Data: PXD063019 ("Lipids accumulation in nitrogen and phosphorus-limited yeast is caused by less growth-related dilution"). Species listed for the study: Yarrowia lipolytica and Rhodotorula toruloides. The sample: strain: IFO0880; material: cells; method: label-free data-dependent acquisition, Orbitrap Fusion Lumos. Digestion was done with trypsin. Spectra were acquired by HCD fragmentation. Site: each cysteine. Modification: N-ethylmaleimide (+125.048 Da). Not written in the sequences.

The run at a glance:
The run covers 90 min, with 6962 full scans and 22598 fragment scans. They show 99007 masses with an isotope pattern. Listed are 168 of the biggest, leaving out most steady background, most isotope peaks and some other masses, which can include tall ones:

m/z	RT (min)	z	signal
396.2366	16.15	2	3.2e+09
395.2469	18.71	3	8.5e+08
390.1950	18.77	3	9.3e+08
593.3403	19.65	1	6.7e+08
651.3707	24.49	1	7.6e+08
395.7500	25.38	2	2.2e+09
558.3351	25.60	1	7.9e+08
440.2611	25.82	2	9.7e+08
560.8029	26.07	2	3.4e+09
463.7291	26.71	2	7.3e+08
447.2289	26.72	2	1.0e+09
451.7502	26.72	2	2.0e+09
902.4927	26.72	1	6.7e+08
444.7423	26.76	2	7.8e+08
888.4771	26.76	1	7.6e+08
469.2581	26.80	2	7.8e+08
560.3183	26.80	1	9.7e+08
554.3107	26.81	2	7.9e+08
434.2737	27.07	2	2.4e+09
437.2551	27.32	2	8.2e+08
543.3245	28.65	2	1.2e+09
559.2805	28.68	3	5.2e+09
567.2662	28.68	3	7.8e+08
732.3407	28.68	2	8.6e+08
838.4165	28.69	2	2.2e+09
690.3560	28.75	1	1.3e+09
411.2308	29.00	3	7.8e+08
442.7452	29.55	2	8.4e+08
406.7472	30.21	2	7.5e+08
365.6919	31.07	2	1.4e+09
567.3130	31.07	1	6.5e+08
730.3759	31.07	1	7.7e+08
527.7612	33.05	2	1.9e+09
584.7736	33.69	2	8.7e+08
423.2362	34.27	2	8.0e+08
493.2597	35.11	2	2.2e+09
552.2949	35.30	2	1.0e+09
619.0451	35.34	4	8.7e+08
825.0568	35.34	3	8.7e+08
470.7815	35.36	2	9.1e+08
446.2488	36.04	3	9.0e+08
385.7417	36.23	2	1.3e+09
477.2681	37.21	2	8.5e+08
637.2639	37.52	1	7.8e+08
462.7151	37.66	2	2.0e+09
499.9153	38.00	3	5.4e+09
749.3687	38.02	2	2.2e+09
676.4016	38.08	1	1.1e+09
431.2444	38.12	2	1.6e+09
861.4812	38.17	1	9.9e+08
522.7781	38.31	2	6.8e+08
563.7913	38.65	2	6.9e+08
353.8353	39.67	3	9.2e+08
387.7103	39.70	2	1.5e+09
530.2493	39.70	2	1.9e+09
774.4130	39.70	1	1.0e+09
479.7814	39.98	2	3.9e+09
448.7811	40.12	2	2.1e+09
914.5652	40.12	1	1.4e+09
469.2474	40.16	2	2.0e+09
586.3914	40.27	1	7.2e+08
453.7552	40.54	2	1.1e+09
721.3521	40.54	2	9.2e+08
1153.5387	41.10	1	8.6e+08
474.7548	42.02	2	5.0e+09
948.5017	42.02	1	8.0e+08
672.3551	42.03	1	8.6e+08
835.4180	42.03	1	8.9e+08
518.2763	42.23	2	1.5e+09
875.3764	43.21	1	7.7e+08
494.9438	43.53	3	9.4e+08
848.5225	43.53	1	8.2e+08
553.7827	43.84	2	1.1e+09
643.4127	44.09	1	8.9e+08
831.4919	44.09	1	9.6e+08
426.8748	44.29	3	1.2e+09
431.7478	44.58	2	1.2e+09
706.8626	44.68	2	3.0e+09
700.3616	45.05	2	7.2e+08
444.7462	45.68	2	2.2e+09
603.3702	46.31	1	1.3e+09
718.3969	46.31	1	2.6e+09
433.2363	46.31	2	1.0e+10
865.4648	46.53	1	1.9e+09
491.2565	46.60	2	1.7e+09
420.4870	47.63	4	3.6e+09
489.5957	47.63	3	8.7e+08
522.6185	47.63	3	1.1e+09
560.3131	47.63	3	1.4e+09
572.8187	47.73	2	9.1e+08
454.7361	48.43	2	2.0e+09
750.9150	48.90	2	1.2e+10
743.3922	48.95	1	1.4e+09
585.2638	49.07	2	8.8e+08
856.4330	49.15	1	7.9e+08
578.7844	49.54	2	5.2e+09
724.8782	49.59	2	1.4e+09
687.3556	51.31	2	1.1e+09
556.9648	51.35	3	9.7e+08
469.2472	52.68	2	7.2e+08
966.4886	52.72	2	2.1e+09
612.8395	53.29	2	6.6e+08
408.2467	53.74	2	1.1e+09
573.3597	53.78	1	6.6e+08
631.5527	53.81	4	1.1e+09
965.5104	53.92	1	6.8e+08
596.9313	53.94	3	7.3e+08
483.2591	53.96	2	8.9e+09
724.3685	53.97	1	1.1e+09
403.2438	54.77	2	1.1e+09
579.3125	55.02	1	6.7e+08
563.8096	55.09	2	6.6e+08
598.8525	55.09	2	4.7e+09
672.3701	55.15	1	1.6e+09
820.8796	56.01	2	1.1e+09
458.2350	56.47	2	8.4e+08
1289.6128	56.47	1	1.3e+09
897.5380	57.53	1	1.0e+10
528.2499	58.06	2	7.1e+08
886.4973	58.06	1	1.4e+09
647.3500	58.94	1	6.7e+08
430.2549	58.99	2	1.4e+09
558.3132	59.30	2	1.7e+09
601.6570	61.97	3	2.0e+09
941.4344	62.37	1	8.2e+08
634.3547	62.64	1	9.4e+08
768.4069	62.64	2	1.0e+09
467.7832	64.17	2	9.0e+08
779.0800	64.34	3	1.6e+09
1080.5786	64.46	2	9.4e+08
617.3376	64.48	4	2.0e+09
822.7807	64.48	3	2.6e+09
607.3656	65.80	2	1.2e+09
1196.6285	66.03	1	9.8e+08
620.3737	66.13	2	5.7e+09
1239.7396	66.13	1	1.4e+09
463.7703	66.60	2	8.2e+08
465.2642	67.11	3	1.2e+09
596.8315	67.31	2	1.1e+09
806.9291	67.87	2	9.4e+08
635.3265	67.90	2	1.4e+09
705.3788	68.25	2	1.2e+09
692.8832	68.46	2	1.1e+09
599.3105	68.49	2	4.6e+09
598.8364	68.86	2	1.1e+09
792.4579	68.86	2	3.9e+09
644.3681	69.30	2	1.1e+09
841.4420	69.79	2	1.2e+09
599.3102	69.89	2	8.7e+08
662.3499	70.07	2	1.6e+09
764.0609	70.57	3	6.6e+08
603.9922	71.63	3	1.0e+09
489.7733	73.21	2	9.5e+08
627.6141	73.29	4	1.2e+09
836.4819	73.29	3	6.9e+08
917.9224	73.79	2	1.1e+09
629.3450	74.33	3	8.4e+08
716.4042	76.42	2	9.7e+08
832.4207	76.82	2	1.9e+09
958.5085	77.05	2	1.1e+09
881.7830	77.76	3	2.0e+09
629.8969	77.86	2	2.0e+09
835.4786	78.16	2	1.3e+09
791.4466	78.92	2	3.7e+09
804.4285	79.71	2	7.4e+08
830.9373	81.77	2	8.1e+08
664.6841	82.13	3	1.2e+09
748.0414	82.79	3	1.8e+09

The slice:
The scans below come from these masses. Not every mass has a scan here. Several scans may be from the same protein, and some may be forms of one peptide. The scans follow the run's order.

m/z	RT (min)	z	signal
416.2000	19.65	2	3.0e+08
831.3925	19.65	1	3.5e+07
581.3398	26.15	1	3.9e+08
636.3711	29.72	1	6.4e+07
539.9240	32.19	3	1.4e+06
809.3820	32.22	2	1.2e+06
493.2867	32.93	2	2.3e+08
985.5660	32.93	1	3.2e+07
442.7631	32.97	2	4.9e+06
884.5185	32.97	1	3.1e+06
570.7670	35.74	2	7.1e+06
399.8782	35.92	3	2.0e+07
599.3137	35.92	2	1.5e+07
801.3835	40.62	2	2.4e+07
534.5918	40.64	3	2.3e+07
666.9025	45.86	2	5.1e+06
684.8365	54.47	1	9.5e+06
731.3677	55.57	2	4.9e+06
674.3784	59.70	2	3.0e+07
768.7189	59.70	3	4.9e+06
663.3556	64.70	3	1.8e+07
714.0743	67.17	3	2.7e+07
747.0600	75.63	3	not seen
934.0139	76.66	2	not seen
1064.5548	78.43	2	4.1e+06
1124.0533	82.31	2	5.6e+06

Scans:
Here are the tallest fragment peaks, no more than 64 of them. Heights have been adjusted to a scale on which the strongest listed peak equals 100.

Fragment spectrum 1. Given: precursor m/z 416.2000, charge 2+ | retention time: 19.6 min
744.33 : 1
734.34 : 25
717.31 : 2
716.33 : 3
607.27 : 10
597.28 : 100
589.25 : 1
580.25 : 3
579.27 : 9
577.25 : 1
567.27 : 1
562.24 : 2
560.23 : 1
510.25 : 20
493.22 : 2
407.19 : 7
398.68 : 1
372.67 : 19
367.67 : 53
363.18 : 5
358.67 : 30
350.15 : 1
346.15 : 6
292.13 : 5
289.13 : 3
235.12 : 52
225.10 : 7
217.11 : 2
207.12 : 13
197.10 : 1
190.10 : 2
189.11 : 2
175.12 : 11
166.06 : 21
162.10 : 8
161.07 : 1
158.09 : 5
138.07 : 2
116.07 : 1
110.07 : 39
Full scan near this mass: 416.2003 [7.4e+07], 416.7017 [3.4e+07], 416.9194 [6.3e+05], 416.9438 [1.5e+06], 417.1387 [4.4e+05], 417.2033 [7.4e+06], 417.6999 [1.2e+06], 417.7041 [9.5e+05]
ID: PHSFGMR, 99%
Ion assignments: {"y5+": 597.28, "y6++": 367.67, "b2+": 235.12, "imm(H)": 110.07, "y6-H2O++": 358.67, "y6+": 734.34, "y4+": 510.25, "a2+": 207.12, "y1+": 175.12, "y5-H2O+": 579.27, "int. HS": 225.10, "prec-H2O++": 407.19, "y3-NH3+": 346.15, "int. SFG": 292.13, "y1-NH3+": 158.09, "y3+": 363.18, "y6-H2O+": 716.33, "y5-NH3+": 580.25, "y2-NH3+": 289.13, "b2-H2O+": 217.11, "y4-NH3+": 493.22, "y6-NH3+": 717.31, "int. HS-CO": 197.10}

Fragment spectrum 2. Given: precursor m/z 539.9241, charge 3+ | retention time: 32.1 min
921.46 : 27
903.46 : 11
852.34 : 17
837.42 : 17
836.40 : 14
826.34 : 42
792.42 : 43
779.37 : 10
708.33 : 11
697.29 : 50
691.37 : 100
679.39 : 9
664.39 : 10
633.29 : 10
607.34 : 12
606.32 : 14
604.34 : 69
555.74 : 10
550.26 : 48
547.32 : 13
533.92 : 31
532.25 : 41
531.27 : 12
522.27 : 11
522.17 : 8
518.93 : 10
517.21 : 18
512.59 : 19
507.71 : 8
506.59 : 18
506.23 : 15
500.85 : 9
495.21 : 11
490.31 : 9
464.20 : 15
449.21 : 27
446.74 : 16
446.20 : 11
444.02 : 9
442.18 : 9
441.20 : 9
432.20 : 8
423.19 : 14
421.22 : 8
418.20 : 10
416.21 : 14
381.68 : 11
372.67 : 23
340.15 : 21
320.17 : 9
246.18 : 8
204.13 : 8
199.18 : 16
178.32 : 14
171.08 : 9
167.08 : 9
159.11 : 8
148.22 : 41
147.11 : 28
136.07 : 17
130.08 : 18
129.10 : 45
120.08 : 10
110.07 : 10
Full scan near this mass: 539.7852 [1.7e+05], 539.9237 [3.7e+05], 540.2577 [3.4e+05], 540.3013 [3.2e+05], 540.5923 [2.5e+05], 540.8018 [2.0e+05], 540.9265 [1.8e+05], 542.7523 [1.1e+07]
ID: RYETM[Oxidation]ETSGGPFVK, 99%
Ion assignments: {"y7+": 691.37, "y6+": 604.34, "b5+": 697.29, "b4+": 550.26, "y1-H2O+": 129.10, "y8+": 792.42, "b6+": 826.34, "b4-H2O+": 532.25, "prec-H2O+++": 533.92, "y1+": 147.11, "b3+": 449.21, "y9+": 921.46, "b5-H2O++": 340.15, "y1-NH3+": 130.08, "imm(Y)": 136.07, "b7++": 464.20, "y5+": 547.32, "y9-H2O+": 903.46, "b5-CH4SO+": 633.29, "imm(F)": 120.08, "b2+": 320.17, "b8++": 507.71, "y2+": 246.18, "a3+": 421.22}

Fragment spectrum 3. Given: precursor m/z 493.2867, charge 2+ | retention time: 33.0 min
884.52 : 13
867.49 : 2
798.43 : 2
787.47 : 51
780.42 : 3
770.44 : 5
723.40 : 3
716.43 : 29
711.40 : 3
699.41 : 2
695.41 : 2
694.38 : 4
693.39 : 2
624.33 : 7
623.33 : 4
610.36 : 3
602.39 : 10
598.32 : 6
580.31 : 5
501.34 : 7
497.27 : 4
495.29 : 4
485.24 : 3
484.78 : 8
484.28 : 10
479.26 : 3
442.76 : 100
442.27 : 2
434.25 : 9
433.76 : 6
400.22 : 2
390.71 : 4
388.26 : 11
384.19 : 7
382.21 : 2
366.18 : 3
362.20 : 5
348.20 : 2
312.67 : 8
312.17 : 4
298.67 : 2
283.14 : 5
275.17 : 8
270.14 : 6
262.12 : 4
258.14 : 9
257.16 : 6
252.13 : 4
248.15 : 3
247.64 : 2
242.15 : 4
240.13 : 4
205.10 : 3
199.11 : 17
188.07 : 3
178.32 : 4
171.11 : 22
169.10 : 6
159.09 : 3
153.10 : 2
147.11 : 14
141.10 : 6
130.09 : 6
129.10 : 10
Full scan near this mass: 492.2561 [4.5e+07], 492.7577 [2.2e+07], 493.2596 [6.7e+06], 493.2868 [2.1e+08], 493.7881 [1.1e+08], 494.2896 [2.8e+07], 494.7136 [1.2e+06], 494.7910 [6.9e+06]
ID: TPANTILQK, 99%
Ion assignments: {"y8++": 442.76, "y7+": 787.47, "y6+": 716.43, "a2+": 171.11, "b2+": 199.11, "y1+": 147.11, "y8+": 884.52, "y3+": 388.26, "prec-H2O++": 484.28, "y5+": 602.39, "y1-H2O+": 129.10, "y8-NH3++": 434.25, "y2-NH3+": 258.14, "y2+": 275.17, "prec-NH3++": 484.78, "y4+": 501.34, "b4+": 384.19, "b3+": 270.14, "y2-H2O+": 257.16, "int. PA": 169.10, "int. PA-CO": 141.10, "y8-H2O++": 433.76, "b6+": 598.32, "y1-NH3+": 130.09, "b6-H2O+": 580.31, "y7-NH3+": 770.44, "int. PAN": 283.14, "int. PANTI": 497.27, "b3-H2O+": 252.13, "b7-NH3+": 694.38, "a3+": 242.15, "b7+": 711.40, "b4-H2O+": 366.18, "int. PANTIL": 610.36, "b5+": 485.24, "int. ANTI": 400.22, "b7-H2O+": 693.39, "int. NTIL": 442.27, "y8-NH3+": 867.49, "y6-NH3+": 699.41}

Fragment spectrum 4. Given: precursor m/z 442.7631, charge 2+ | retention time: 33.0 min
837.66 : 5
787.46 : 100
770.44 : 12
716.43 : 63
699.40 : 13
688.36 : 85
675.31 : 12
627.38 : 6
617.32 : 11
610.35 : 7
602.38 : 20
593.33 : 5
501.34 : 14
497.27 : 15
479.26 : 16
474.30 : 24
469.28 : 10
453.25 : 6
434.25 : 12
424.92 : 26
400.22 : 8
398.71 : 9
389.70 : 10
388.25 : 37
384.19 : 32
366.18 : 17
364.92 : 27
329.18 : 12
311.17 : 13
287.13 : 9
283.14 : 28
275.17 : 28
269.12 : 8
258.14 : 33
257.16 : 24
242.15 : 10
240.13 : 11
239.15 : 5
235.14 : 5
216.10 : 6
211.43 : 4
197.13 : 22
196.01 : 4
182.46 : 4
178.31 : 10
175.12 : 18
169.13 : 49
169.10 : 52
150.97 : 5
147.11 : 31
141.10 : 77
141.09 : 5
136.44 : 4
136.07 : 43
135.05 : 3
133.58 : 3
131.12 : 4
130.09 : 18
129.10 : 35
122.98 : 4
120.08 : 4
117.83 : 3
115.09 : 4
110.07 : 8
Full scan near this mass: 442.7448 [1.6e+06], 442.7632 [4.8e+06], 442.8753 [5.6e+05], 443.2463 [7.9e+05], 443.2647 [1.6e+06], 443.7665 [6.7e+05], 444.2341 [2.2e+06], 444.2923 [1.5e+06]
Against scan 3, this peptide measures about 101.05 Da lighter. The two peak together, so the shorter may have broken off the longer in the ion source. The peaks in common include that scan's y1+, y2+, y3+, y4+, y5+, y6+ and y7+. Shifted by that mass: scan 3's b3+ to 169.10 (b2+ here), b4+ to 283.14 (b3+ here), b5+ to 384.19 (b4+ here), b6+ to 497.27 (b5+ here), b7+ to 610.35 (b6+ here).
ID: PANTILQK, 99%
Ion assignments: {"y7+": 787.46, "a2+": 141.10, "y6+": 716.43, "b2+": 169.10, "y3+": 388.25, "y1-H2O+": 129.10, "y2-NH3+": 258.14, "b4+": 384.19, "y1+": 147.11, "b3+": 283.14, "y2+": 275.17, "y2-H2O+": 257.16, "y5+": 602.38, "y1-NH3+": 130.09, "b4-H2O+": 366.18, "b5-H2O+": 479.26, "b5+": 497.27, "y4+": 501.34, "y6-NH3+": 699.40, "int. NTI-H2O": 311.17, "y7-NH3+": 770.44, "int. NTI": 329.18, "prec-NH3++": 434.25, "int. LQ": 242.15, "a5+": 469.28, "int. ANT": 287.13, "int. ANTI": 400.22, "int. ANT-H2O": 269.12, "b6+": 610.35, "int. NT": 216.10, "b6-NH3+": 593.33}

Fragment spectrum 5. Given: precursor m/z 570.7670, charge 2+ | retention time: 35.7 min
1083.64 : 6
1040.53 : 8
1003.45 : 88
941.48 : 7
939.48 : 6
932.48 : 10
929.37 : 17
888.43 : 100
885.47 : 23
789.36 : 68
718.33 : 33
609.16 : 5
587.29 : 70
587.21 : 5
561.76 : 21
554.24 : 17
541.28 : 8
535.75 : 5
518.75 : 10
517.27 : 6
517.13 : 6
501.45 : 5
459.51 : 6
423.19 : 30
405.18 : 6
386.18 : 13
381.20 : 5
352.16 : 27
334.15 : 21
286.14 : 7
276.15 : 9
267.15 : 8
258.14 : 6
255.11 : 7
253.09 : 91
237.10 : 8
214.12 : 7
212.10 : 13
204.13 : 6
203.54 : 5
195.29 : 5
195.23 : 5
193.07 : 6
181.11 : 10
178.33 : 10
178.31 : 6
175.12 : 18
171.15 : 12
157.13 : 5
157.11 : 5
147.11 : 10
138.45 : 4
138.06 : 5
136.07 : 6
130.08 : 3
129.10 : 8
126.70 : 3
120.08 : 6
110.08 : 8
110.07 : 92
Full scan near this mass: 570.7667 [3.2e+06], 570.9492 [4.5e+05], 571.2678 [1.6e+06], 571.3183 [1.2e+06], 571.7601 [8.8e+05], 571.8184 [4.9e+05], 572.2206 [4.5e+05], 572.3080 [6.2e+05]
ID: HDVAMPSPMR, 99%
Ion assignments: {"y8+": 888.43, "imm(H)": 110.07, "b2+": 253.09, "y9+": 1003.45, "y5+": 587.29, "y7+": 789.36, "y6+": 718.33, "b4+": 423.19, "b3+": 352.16, "b3-H2O+": 334.15, "prec-H2O++": 561.76, "y1+": 175.12, "b5+": 554.24, "y3-NH3+": 386.18, "int. DVA": 286.14, "b4-H2O+": 405.18, "y1-H2O+": 157.11}

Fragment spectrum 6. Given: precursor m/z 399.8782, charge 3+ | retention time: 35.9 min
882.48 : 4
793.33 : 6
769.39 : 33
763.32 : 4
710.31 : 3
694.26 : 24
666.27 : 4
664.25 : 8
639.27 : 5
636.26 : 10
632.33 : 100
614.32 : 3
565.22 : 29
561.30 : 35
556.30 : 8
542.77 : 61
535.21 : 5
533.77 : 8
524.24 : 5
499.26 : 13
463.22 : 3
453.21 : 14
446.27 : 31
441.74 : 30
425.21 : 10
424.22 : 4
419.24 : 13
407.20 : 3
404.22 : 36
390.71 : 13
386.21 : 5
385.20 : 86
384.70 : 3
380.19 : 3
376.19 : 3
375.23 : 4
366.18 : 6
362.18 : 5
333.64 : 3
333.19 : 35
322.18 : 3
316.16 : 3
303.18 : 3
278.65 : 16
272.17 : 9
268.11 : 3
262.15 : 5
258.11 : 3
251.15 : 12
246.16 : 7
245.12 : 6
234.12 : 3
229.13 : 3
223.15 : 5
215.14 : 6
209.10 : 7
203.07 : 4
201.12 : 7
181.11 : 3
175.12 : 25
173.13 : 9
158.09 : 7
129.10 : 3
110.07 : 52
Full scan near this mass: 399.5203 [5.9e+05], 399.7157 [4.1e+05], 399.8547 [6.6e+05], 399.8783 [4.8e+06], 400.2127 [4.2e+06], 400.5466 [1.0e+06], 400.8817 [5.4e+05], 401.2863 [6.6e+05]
ID: LSDLHADALSR, 99%
Ion assignments: {"y6+": 632.33, "y7++": 385.20, "y10++": 542.77, "imm(H)": 110.07, "y5+": 561.30, "y7+": 769.39, "y4+": 446.27, "y8++": 441.74, "y1+": 175.12, "int. SDLH": 453.21, "y9++": 499.26, "int. LH": 251.15, "a2+": 173.13, "y10-H2O++": 533.77, "int. HA": 209.10, "b2+": 201.12, "y1-NH3+": 158.09, "int. DLH": 366.18, "y2-NH3+": 245.12, "int. LH-CO": 223.15, "y10+++": 362.18, "y2+": 262.15, "y3+": 375.23, "y8+": 882.48, "int. SD": 203.07, "y7-H2O++": 376.19, "int. HA-CO": 181.11, "int. ADA": 258.11, "int. LHA": 322.18, "y6-H2O+": 614.32}

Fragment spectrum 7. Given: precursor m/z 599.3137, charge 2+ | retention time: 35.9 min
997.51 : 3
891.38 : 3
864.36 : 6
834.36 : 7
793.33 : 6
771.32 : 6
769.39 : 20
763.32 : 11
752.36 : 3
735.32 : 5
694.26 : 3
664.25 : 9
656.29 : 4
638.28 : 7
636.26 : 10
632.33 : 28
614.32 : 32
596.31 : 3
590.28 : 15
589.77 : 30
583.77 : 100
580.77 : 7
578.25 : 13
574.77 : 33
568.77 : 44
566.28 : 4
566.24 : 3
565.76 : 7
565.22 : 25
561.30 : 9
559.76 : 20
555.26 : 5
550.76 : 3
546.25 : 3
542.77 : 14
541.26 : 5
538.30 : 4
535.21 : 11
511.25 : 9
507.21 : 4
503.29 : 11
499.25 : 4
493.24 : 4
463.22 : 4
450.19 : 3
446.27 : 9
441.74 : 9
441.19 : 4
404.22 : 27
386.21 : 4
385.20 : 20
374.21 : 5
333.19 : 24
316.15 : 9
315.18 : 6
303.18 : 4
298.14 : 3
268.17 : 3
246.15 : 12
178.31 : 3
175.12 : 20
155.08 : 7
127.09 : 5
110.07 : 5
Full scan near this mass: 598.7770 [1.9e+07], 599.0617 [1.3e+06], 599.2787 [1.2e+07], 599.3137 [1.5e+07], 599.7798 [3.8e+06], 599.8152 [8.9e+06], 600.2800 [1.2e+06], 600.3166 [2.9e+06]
Same neutral mass as scan 6, at another charge and at about the same time. The peaks in common include scan 6's y4+, y5+, y6+, y7+, y7++, y8++, y9++ and y10++.
ID: LSDLHADALSR, 98%
Ion assignments: {"y6-H2O+": 614.32, "y6+": 632.33, "y1+": 175.12, "y7++": 385.20, "y7+": 769.39, "y10++": 542.77, "y4+": 446.27, "y8++": 441.74, "b3+": 316.15, "y5+": 561.30, "imm(H)": 110.07, "y9++": 499.25, "b3-H2O+": 298.14, "y9+": 997.51, "b7+": 752.36}

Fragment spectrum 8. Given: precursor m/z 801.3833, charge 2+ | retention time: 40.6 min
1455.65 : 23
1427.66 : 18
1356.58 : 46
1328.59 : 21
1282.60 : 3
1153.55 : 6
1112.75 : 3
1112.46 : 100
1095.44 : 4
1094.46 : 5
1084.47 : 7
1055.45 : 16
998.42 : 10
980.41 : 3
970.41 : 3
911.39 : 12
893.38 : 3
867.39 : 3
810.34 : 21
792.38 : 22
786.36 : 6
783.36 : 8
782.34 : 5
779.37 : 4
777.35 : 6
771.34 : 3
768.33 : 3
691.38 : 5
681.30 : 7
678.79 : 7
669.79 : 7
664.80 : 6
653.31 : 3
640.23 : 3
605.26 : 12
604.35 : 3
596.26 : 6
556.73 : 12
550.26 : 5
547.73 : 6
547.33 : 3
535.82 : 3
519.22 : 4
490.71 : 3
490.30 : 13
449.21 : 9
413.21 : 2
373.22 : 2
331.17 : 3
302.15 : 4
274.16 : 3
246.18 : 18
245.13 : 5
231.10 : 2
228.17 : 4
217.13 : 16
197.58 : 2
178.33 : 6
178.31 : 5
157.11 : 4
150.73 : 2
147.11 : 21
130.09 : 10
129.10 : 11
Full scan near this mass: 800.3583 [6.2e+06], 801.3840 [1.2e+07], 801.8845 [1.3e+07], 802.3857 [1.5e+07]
Compared with scan 2, the neutral mass is about 16.00 Da lighter. Recurring here: that scan's b3+, b4+, y1+, y2+, y5+, y6+ and y7+. Moved by the same mass: scan 2's b5+ to 681.30, b6+ to 810.34.
ID: RYETMETSGGPFVK, 99%
Ion assignments: {"b10+": 1112.46, "b12+": 1356.58, "b13+": 1455.65, "prec-H2O++": 792.38, "y1+": 147.11, "b6+": 810.34, "a12+": 1328.59, "y2+": 246.18, "y13-H2O+": 1427.66, "int. PF-CO": 217.13, "b9+": 1055.45, "y4+": 490.30, "b10++": 556.73, "b11++": 605.26, "b7+": 911.39, "y1-H2O+": 129.10, "y1-NH3+": 130.09, "b8+": 998.42, "b3+": 449.21, "a10+": 1084.47, "b12-H2O++": 669.79, "b12++": 678.79, "b5+": 681.30, "y11+": 1153.55, "b10-H2O++": 547.73, "b11-H2O++": 596.26, "int. PF": 245.13, "b10-H2O+": 1094.46, "y7+": 691.38, "a6+": 782.34, "b4+": 550.26, "b9-H2O++": 519.22, "b10-NH3+": 1095.44, "int. GPF": 302.15, "y2-H2O+": 228.17, "y5+": 547.33, "b8-H2O+": 980.41, "a5+": 653.31, "y12+": 1282.60, "b7-H2O+": 893.38, "y6+": 604.35, "b8-H2O++": 490.71, "int. ET": 231.10}

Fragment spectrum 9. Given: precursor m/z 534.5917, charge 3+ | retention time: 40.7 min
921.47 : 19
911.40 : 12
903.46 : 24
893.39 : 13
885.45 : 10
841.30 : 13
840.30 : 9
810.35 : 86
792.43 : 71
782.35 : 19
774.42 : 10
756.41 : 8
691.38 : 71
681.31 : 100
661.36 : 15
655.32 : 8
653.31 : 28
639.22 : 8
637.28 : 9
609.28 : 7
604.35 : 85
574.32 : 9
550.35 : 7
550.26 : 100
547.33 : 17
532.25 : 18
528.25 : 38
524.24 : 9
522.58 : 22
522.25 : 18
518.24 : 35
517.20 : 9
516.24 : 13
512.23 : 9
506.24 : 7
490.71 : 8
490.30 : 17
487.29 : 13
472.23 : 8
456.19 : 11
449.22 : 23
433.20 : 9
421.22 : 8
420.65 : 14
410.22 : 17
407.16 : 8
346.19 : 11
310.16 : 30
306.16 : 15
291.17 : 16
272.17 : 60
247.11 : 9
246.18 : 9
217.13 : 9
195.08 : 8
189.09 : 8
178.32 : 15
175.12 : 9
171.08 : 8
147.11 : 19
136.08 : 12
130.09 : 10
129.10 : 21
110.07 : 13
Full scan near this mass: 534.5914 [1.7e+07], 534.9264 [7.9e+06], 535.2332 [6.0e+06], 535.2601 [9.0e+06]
Same neutral mass as scan 8, in a different charge state and at about the same time. The peaks in common include that scan's b6+, b7+, y1+, y2+, y4+, y5+, y6+ and y7+.
ID: RYETMETSGGPFVK, 99%
Ion assignments: {"b4+": 550.26, "b5+": 681.31, "b6+": 810.35, "y6+": 604.35, "y7+": 691.38, "y8+": 792.43, "a5+": 653.31, "y9-H2O+": 903.46, "b3+": 449.22, "y1-H2O+": 129.10, "y9+": 921.47, "a6+": 782.35, "y1+": 147.11, "b4-H2O+": 532.25, "y5+": 547.33, "y4+": 490.30, "b7-H2O+": 893.39, "b7+": 911.40, "imm(Y)": 136.08, "y7++": 346.19, "y8-H2O+": 774.42, "y1-NH3+": 130.09, "y2+": 246.18, "a3+": 421.22, "int. TS": 189.09, "b8-H2O++": 490.71, "int. TS-H2O": 171.08}

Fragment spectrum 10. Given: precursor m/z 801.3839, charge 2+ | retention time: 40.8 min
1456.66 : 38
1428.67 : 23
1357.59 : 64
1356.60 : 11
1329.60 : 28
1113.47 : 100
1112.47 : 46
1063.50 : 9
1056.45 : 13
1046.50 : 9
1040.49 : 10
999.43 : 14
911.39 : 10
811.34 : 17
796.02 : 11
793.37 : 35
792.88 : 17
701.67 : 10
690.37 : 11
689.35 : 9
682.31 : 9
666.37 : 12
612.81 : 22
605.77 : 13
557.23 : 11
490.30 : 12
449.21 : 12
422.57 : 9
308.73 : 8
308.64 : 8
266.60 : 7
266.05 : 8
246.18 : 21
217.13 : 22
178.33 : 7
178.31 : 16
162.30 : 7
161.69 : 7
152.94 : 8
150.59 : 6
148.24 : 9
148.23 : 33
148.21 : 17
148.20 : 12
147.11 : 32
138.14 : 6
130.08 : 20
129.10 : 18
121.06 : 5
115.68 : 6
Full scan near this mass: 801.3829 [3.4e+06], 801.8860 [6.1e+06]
The same neutral mass as scan 9, at another charge and at about the same time. Recurring here: scan 9's b3+, b7+, y1+, y2+ and y4+.
ID: RYETMETSGGPFVK, 90%
Ion assignments: {"b10+": 1112.47, "y1+": 147.11, "y2+": 246.18, "y1-NH3+": 130.08, "y1-H2O+": 129.10, "prec-NH3++": 792.88, "b3+": 449.21, "y4+": 490.30, "b12+": 1356.60, "b7+": 911.39}

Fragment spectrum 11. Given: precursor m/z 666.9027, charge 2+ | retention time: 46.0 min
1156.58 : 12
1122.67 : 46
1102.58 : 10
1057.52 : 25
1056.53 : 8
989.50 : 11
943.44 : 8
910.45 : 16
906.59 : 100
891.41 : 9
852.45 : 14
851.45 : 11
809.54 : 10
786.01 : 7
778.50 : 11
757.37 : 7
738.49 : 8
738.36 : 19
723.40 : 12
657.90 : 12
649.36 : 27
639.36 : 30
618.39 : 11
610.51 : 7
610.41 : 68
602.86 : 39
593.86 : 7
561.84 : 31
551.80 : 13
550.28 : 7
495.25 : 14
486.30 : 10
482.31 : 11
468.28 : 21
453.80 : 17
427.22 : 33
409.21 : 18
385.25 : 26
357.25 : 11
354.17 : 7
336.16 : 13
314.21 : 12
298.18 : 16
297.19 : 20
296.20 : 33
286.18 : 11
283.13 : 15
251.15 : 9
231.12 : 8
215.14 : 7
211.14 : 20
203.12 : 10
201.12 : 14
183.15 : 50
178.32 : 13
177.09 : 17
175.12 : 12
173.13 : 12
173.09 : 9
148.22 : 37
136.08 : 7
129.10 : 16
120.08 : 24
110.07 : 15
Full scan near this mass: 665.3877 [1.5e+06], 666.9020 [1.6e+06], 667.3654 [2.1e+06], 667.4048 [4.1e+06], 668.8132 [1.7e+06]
ID: PISEPAKPPLRK, 99%
Ion assignments: {"y8+": 906.59, "y5+": 610.41, "a2+": 183.15, "y10+": 1122.67, "b4+": 427.22, "y10++": 561.84, "b2+": 211.14, "int. PAK": 297.19, "b4-H2O+": 409.21, "y8++": 453.80, "y1-H2O+": 129.10, "b3+": 298.18, "b7+": 723.40, "prec-H2O++": 657.90, "y11++": 618.39, "y7+": 809.54, "y6+": 738.49, "b11++": 593.86}

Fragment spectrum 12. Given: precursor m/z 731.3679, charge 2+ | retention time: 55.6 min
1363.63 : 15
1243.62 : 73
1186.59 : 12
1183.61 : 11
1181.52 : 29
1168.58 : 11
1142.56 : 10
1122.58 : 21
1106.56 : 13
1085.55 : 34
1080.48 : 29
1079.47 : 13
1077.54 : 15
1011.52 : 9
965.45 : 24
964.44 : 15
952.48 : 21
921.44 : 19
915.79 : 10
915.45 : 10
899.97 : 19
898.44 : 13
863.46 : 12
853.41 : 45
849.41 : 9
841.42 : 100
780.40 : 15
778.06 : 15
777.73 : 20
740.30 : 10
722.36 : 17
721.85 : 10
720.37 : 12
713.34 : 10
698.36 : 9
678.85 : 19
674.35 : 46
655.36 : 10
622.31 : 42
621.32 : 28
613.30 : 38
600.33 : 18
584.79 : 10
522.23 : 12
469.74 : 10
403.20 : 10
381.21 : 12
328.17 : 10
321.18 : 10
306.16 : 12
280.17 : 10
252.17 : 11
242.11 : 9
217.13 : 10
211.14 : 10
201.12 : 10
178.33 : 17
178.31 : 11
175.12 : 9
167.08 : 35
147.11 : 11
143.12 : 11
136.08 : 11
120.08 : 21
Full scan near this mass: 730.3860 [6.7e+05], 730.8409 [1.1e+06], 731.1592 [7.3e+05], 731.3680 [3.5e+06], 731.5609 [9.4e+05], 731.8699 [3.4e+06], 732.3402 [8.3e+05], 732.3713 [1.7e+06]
ID: none found

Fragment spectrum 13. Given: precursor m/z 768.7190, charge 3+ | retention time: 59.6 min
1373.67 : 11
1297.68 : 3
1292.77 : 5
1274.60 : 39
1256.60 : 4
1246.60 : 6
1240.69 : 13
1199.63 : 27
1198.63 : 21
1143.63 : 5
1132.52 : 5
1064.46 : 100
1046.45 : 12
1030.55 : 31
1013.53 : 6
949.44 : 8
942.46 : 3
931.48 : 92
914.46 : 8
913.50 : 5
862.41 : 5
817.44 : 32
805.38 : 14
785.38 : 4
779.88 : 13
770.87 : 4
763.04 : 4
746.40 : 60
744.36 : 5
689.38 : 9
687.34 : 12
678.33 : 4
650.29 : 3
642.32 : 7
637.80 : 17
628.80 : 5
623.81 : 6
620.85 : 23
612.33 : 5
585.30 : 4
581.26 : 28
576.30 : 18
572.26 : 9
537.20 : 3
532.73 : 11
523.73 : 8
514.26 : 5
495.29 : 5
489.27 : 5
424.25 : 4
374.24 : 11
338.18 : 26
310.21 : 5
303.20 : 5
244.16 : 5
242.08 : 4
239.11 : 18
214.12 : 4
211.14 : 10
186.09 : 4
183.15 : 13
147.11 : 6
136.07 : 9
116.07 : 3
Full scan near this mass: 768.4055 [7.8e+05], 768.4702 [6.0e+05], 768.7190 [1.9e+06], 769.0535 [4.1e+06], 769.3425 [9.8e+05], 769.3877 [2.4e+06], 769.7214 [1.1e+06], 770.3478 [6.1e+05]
ID: ERVEAGYGSDPLVNAGLSDAGVK, 99%
Ion assignments: {"b10+": 1064.46, "y10+": 931.48, "y8+": 746.40, "b12+": 1274.60, "y9+": 817.44, "y11+": 1030.55, "b11++": 581.26, "y13++": 620.85, "y6+": 576.30, "b12++": 637.80, "b7+": 805.38, "b15++": 779.88, "int. PL-CO": 183.15, "y13+": 1240.69, "b13++": 687.34, "b10-H2O+": 1046.45, "b10++": 532.73, "y4+": 374.24, "b13+": 1373.67, "int. PL": 211.14, "imm(Y)": 136.07, "y7+": 689.38, "b11-H2O++": 572.26, "y10-NH3+": 914.46, "b10-H2O++": 523.73, "b9+": 949.44, "b6+": 642.32, "y1+": 147.11, "y11-NH3+": 1013.53, "a12+": 1246.60, "b12-H2O++": 628.80, "y12+": 1143.63, "y3+": 303.20, "b8+": 862.41, "int. PLV": 310.21, "b4+": 514.26, "int. PLVNA": 495.29, "y13-NH3++": 612.33, "y5+": 489.27, "b14++": 744.36, "int. VN": 214.12, "int. NA": 186.09, "prec-NH3+++": 763.04, "b5+": 585.30, "b12-H2O+": 1256.60, "b13-H2O++": 678.33, "int. PLVN": 424.25, "b15-H2O++": 770.87}

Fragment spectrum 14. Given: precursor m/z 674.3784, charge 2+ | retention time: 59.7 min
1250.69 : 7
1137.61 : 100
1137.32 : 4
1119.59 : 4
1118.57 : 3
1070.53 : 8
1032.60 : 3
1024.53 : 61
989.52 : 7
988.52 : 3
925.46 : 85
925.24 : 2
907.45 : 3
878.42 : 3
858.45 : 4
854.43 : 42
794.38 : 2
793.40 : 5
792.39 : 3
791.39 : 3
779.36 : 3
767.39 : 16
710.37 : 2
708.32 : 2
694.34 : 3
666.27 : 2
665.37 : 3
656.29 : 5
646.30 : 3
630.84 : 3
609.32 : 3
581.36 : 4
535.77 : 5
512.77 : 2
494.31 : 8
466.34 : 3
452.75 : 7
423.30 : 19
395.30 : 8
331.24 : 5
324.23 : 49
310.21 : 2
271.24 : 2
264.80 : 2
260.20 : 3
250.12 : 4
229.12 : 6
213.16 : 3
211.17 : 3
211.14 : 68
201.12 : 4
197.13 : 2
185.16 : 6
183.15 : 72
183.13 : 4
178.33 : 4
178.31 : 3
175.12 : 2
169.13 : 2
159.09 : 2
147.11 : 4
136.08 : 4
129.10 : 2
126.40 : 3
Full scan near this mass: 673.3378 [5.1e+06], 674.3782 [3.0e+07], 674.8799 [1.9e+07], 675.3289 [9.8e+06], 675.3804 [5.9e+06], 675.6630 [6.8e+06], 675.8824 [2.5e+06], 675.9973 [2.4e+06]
ID: PILVASGTDYALK, 99%
Ion assignments: {"y11+": 1137.61, "y9+": 925.46, "a2+": 183.15, "b2+": 211.14, "y10+": 1024.53, "b3+": 324.23, "y8+": 854.43, "b4+": 423.30, "y7+": 767.39, "a4+": 395.30, "y12+": 1250.69, "int. LV-CO": 185.16, "y3+": 331.24, "y11-H2O+": 1119.59, "imm(Y)": 136.08, "y1+": 147.11, "b6+": 581.36, "y9-H2O+": 907.45, "int. LV": 213.16, "y5+": 609.32, "y2+": 260.20, "prec-H2O++": 665.37, "y6+": 710.37, "y1-H2O+": 129.10, "y10++": 512.77}

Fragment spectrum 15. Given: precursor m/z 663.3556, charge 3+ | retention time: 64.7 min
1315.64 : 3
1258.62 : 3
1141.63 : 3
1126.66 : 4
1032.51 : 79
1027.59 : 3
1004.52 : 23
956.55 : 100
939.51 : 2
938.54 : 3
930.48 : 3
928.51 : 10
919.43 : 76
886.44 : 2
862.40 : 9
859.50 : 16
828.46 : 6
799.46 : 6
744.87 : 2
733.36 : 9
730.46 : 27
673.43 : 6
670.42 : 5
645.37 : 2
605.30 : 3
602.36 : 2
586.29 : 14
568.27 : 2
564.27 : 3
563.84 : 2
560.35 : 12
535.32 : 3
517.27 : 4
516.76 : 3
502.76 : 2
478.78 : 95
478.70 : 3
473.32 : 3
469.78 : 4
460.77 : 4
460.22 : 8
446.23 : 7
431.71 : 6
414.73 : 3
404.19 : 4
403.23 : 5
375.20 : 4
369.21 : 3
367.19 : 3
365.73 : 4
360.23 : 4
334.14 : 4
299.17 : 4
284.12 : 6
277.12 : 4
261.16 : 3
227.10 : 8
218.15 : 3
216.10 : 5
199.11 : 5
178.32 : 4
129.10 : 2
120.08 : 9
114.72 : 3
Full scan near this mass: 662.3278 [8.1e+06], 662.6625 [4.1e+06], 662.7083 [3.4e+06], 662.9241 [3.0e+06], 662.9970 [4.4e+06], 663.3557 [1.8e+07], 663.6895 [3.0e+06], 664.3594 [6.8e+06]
ID: RDQSVFEGLPEGLSLGRK, 99%
Ion assignments: {"y9+": 956.55, "y9++": 478.78, "b9+": 1032.51, "b8+": 919.43, "y7+": 730.46, "a9+": 1004.52, "y8+": 859.50, "b5+": 586.29, "y5+": 560.35, "b6+": 733.36, "imm(F)": 120.08, "b7+": 862.40, "b8++": 460.22, "int. PE": 227.10, "int. PEG": 284.12, "y6+": 673.43, "b7++": 431.71, "int. QS": 216.10, "int. PE-CO": 199.11, "y7++": 365.73, "int. FEG": 334.14, "y9-H2O++": 469.78, "int. FE": 277.12, "y11+": 1126.66, "y3+": 360.23, "y4+": 473.32, "b11+": 1258.62, "b9++": 516.76, "b12+": 1315.64, "y9-H2O+": 938.54, "y10++": 535.32, "b6++": 367.19, "y11++": 563.84, "y1-H2O+": 129.10}

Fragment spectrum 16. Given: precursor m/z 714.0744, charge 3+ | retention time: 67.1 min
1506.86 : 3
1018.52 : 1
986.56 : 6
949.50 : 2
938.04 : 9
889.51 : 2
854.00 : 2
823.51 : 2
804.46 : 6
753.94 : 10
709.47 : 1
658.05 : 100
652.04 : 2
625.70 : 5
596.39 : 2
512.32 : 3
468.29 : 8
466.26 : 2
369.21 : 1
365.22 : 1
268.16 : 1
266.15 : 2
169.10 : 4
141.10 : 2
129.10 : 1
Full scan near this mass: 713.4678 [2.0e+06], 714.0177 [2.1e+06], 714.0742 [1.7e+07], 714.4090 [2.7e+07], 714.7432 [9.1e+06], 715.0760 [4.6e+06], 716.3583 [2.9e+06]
ID: PAPPAVTPGTLDSLNLKPVPR, 99%
Ion assignments: {"y19+++": 658.05, "y14++": 753.94, "y18++": 938.04, "y4+": 468.29, "y15++": 804.46, "y19++": 986.56, "y18+++": 625.70, "b2+": 169.10, "y14+": 1506.86, "y9++": 512.32, "y5+": 596.39, "y7+": 823.51, "a2+": 141.10, "int. PPAVT": 466.26, "y17++": 889.51, "b3+": 266.15, "y16++": 854.00, "int. PPAV": 365.22, "y6+": 709.47, "int. PAVT": 369.21, "int. PAV": 268.16}

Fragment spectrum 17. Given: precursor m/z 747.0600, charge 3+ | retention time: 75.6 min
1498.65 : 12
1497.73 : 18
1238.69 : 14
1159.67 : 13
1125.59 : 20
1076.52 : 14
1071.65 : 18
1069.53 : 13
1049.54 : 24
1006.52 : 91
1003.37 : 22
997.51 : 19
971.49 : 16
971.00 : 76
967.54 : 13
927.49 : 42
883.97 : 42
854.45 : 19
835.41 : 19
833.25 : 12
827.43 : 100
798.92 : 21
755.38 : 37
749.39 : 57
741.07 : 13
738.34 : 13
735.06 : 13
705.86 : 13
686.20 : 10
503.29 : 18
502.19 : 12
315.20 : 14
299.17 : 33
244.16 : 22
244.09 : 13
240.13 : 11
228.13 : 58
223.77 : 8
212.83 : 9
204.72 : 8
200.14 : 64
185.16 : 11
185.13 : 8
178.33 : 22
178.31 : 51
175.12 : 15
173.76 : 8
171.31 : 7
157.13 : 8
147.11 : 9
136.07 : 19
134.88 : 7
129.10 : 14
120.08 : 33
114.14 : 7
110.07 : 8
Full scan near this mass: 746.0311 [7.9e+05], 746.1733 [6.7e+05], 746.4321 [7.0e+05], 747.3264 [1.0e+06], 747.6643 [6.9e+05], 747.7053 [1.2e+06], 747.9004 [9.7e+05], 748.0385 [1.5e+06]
ID: NLASSLGVSGDLGTLVHDQSIR, 99%
Ion assignments: {"y16++": 827.43, "y20++": 1006.52, "y19++": 971.00, "a2+": 200.14, "b2+": 228.13, "y14++": 749.39, "y18++": 927.49, "y17++": 883.97, "y6+": 755.38, "b3+": 299.17, "y15++": 798.92, "y10+": 1125.59, "y7+": 854.45, "y20-H2O++": 997.51, "y4+": 503.29, "y1+": 175.12, "y11+": 1238.69, "int. DQ": 244.09, "y8+": 967.54, "prec-H2O+++": 741.07, "y6-NH3+": 738.34, "y13++": 705.86, "int. LA-CO": 157.13, "int. LA": 185.13, "imm(H)": 110.07}

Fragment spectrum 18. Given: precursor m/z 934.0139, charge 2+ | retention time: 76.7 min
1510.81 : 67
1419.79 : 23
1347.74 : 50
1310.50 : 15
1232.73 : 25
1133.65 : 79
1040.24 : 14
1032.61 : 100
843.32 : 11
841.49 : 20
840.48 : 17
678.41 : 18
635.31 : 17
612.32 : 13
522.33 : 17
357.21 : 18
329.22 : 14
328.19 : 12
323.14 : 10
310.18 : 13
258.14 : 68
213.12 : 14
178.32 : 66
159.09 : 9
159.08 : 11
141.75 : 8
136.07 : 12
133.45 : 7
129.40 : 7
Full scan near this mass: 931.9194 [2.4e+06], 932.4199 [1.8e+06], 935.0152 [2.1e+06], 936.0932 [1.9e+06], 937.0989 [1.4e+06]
ID: TGVVYN[Deamidated]VTPSAVGVIVYK, 99%
Ion assignments: {"y10+": 1032.61, "y11+": 1133.65, "b3+": 258.14, "y14+": 1510.81, "y13+": 1347.74, "y12+": 1232.73, "b4+": 357.21, "y6+": 678.41, "y4+": 522.33, "b6+": 635.31, "a4+": 329.22, "y2+": 310.18, "imm(Y)": 136.07, "b2+": 159.08}

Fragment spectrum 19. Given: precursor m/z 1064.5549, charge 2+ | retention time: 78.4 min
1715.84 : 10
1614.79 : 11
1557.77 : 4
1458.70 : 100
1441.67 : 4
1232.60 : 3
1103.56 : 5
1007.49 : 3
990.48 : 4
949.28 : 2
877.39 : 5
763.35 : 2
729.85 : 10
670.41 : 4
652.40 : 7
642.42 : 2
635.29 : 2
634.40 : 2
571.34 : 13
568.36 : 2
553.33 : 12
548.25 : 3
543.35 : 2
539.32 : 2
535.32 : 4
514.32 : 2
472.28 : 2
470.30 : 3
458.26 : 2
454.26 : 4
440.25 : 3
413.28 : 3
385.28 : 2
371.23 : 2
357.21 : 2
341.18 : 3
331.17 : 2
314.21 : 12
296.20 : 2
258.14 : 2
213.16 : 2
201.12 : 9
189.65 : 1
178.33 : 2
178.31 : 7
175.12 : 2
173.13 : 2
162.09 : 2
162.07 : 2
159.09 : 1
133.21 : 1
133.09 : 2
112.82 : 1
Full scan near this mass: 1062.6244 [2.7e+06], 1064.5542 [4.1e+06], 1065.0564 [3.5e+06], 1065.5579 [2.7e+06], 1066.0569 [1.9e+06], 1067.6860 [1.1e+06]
ID: TVLVTGVPEELLNQSNMQR, 99%
Ion assignments: {"y12+": 1458.70, "b6+": 571.34, "b3+": 314.21, "b6-H2O+": 553.33, "y14+": 1614.79, "y12++": 729.85, "y15+": 1715.84, "b2+": 201.12, "b7-H2O+": 652.40, "y7+": 877.39, "y9+": 1103.56, "y12-NH3+": 1441.67, "y8+": 990.48, "b7+": 670.41, "y13+": 1557.77, "y10+": 1232.60, "b4+": 413.28, "y4+": 548.25, "a2+": 173.13, "int. LVTG": 371.23, "y6+": 763.35, "b5+": 514.32, "a4+": 385.28, "int. VTGV": 357.21, "y5+": 635.29, "a6+": 543.35, "a7+": 642.42, "b3-H2O+": 296.20, "y1+": 175.12, "int. VL": 213.16, "int. VTG": 258.14}

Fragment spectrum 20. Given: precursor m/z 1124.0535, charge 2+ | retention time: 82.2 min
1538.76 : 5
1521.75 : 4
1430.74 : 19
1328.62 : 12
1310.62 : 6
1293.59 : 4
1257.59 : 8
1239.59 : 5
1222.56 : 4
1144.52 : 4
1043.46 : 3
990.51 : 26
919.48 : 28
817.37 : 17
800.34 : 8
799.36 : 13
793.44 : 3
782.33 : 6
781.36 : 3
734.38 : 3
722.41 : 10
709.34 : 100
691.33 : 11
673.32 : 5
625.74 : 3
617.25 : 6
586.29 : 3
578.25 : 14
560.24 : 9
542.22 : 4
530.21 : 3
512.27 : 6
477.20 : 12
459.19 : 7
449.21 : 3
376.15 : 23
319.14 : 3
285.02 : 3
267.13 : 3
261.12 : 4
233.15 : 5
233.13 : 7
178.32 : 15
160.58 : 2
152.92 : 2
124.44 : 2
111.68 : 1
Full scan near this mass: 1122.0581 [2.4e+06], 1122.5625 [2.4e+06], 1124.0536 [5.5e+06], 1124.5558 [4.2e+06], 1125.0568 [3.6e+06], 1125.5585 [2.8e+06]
ID: TVSTENNAPQ[Deamidated]TLAPIPYDTTI, 90%
Ion assignments: {"y6+": 709.34, "y8+": 919.48, "y9+": 990.51, "int. PYD": 376.15, "y13+": 1430.74, "b8+": 817.37, "int. PYDTT": 578.25, "b8-H2O+": 799.36, "b13+": 1328.62, "int. PYDT": 477.20, "y6-H2O+": 691.33, "b8-NH3+": 800.34, "b12+": 1257.59, "int. PY-CO": 233.13, "int. PQ[Deamidated]TLA": 512.27, "b13-H2O+": 1310.62, "y2+": 233.15, "b15+": 1538.76, "b12-H2O+": 1239.59, "int. PY": 261.12, "b15-NH3+": 1521.75, "b11+": 1144.52, "b10+": 1043.46}

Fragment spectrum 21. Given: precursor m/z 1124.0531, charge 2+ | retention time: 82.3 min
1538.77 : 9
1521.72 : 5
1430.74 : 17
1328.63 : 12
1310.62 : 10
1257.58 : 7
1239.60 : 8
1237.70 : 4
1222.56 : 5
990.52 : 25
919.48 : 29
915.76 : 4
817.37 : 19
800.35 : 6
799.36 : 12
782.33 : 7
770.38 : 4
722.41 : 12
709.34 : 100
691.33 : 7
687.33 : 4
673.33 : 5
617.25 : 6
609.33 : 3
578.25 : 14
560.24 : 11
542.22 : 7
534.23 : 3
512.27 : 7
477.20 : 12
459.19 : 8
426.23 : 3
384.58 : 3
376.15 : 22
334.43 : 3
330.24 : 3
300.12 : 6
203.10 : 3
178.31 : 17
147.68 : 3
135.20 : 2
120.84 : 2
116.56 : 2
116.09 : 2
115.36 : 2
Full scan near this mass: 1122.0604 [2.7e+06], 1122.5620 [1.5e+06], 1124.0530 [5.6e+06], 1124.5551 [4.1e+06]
Same precursor as scan 20 and at about the same time. Recurring here: scan 20's b8+, b13+, b15+, y6+, y8+, y9+ and y13+.
ID: TVSTENNAPQ[Deamidated]TLAPIPYDTTI, 55%; else none of these, 45%
Ion assignments: {"y6+": 709.34, "y8+": 919.48, "y9+": 990.52, "int. PYD": 376.15, "b8+": 817.37, "y13+": 1430.74, "int. PYDTT": 578.25, "int. PYDT": 477.20, "b13+": 1328.63, "b8-H2O+": 799.36, "b13-H2O+": 1310.62, "b15+": 1538.77, "b12-H2O+": 1239.60, "int. TENN": 459.19, "y6-H2O+": 691.33, "int. PQ[Deamidated]TLA": 512.27, "b8-NH3+": 800.35, "int. TT": 203.10}

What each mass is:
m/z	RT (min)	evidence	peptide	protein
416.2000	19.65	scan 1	PHSFGMR	RHTO0S19e02322g1_1 (A0A061BL35)
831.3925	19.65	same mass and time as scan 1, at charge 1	PHSFGMR	RHTO0S19e02322g1_1 (A0A061BL35)
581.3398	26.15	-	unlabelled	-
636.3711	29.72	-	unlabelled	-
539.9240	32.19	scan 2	RYETM[Oxidation]ETSGGPFVK	FGENESH: predicted gene_8.50 protein (A0A0K3CF58)
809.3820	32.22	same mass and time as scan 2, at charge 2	RYETM[Oxidation]ETSGGPFVK	FGENESH: predicted gene_8.50 protein (A0A0K3CF58)
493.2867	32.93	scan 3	TPANTILQK	FGENESH: predicted gene_3.244 protein (A0A0K3CBC3)
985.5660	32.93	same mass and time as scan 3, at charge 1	TPANTILQK	FGENESH: predicted gene_3.244 protein (A0A0K3CBC3)
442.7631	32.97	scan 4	PANTILQK	FGENESH: predicted gene_3.244 protein (A0A0K3CBC3)
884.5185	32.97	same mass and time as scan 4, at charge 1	PANTILQK	FGENESH: predicted gene_3.244 protein (A0A0K3CBC3)
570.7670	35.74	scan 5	HDVAMPSPMR	BY PROTMAP: gi|342321383|gb|EGU13317.1| putative Serine/threonine-protein kinase [Rhodotorula glutinis ATCC 204091] (A0A0K3C8U6)
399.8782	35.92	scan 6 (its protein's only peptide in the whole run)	LSDLHADALSR	Snf7-domain containing protein (A0A2T0A7N5) (rests on one peptide)
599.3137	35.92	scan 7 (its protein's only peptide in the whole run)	LSDLHADALSR	Snf7-domain containing protein (A0A2T0A7N5) (rests on one peptide)
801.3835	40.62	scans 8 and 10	RYETMETSGGPFVK	FGENESH: predicted gene_8.50 protein (A0A0K3CF58)
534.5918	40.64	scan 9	RYETMETSGGPFVK	FGENESH: predicted gene_8.50 protein (A0A0K3CF58)
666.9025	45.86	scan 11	PISEPAKPPLRK	FGENESH: predicted gene_8.50 protein (A0A0K3CF58)
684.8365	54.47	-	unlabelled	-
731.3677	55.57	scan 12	unlabelled	-
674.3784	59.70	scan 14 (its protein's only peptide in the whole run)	PILVASGTDYALK	Mitochondrial import inner membrane translocase subunit TIM54 (A0A0K3CEP4) (rests on one peptide)
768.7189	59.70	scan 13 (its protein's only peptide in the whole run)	ERVEAGYGSDPLVNAGLSDAGVK	BY PROTMAP: gi|472582733|gb|EMS20404.1| WD repeat protein YBl104C-like protein [Rhodosporidium toruloides NP11] gi|647401987|emb|CDR48294.1| RHTO0S17e00584g1_1 [Rhodosporidium toruloides] (A0A0K3CPQ7) (rests on one peptide)
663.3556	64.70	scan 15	RDQSVFEGLPEGLSLGRK	BY PROTMAP: gi|342321383|gb|EGU13317.1| putative Serine/threonine-protein kinase [Rhodotorula glutinis ATCC 204091] (A0A0K3C8U6)
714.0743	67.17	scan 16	PAPPAVTPGTLDSLNLKPVPR	BY PROTMAP: gi|342321383|gb|EGU13317.1| putative Serine/threonine-protein kinase [Rhodotorula glutinis ATCC 204091] (A0A0K3C8U6)
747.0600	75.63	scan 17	NLASSLGVSGDLGTLVHDQSIR	FGENESH: predicted gene_8.50 protein (A0A0K3CF58)
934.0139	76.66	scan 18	TGVVYN[Deamidated]VTPSAVGVIVYK	RHTO0S19e02322g1_1 (A0A061BL35)
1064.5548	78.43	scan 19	TVLVTGVPEELLNQSNMQR	FGENESH: predicted gene_3.244 protein (A0A0K3CBC3)
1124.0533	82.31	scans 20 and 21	TVSTENNAPQ[Deamidated]TLAPIPYDTTI	RHTO0S19e02322g1_1 (A0A061BL35)

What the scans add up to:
- Scans 1, 18 and 20: 3 peptides of RHTO0S19e02322g1_1 (FGENESH: predicted gene_13.216, A0A061BL35). These scans cover residues 2-8, 61-78 and 140-160 of its 160 residues. Scan 21 may belong here too.
- Scans 2, 8, 9, 10, 11 and 17: 3 peptides of FGENESH: predicted gene_8.50 protein (FGENESH: predicted gene_8.50, A0A0K3CF58). These scans cover residues 677-698, 951-962 and 1331-1344 of its 1583 residues.
- Scans 3, 4 and 19: 3 peptides of FGENESH: predicted gene_3.244 protein (FGENESH: predicted gene_3.244, A0A0K3CBC3). These scans cover residues 97-105 and 212-230 of its 891 residues.
- Scans 5, 15 and 16: 3 peptides of BY PROTMAP: gi|342321383|gb|EGU13317.1| putative Serine/threonine-protein kinase [Rhodotorula glutinis ATCC 204091] (FGENESH: predicted gene_2.308, A0A0K3C8U6). These scans cover residues 117-134, 450-470 and 639-648 of its 650 residues.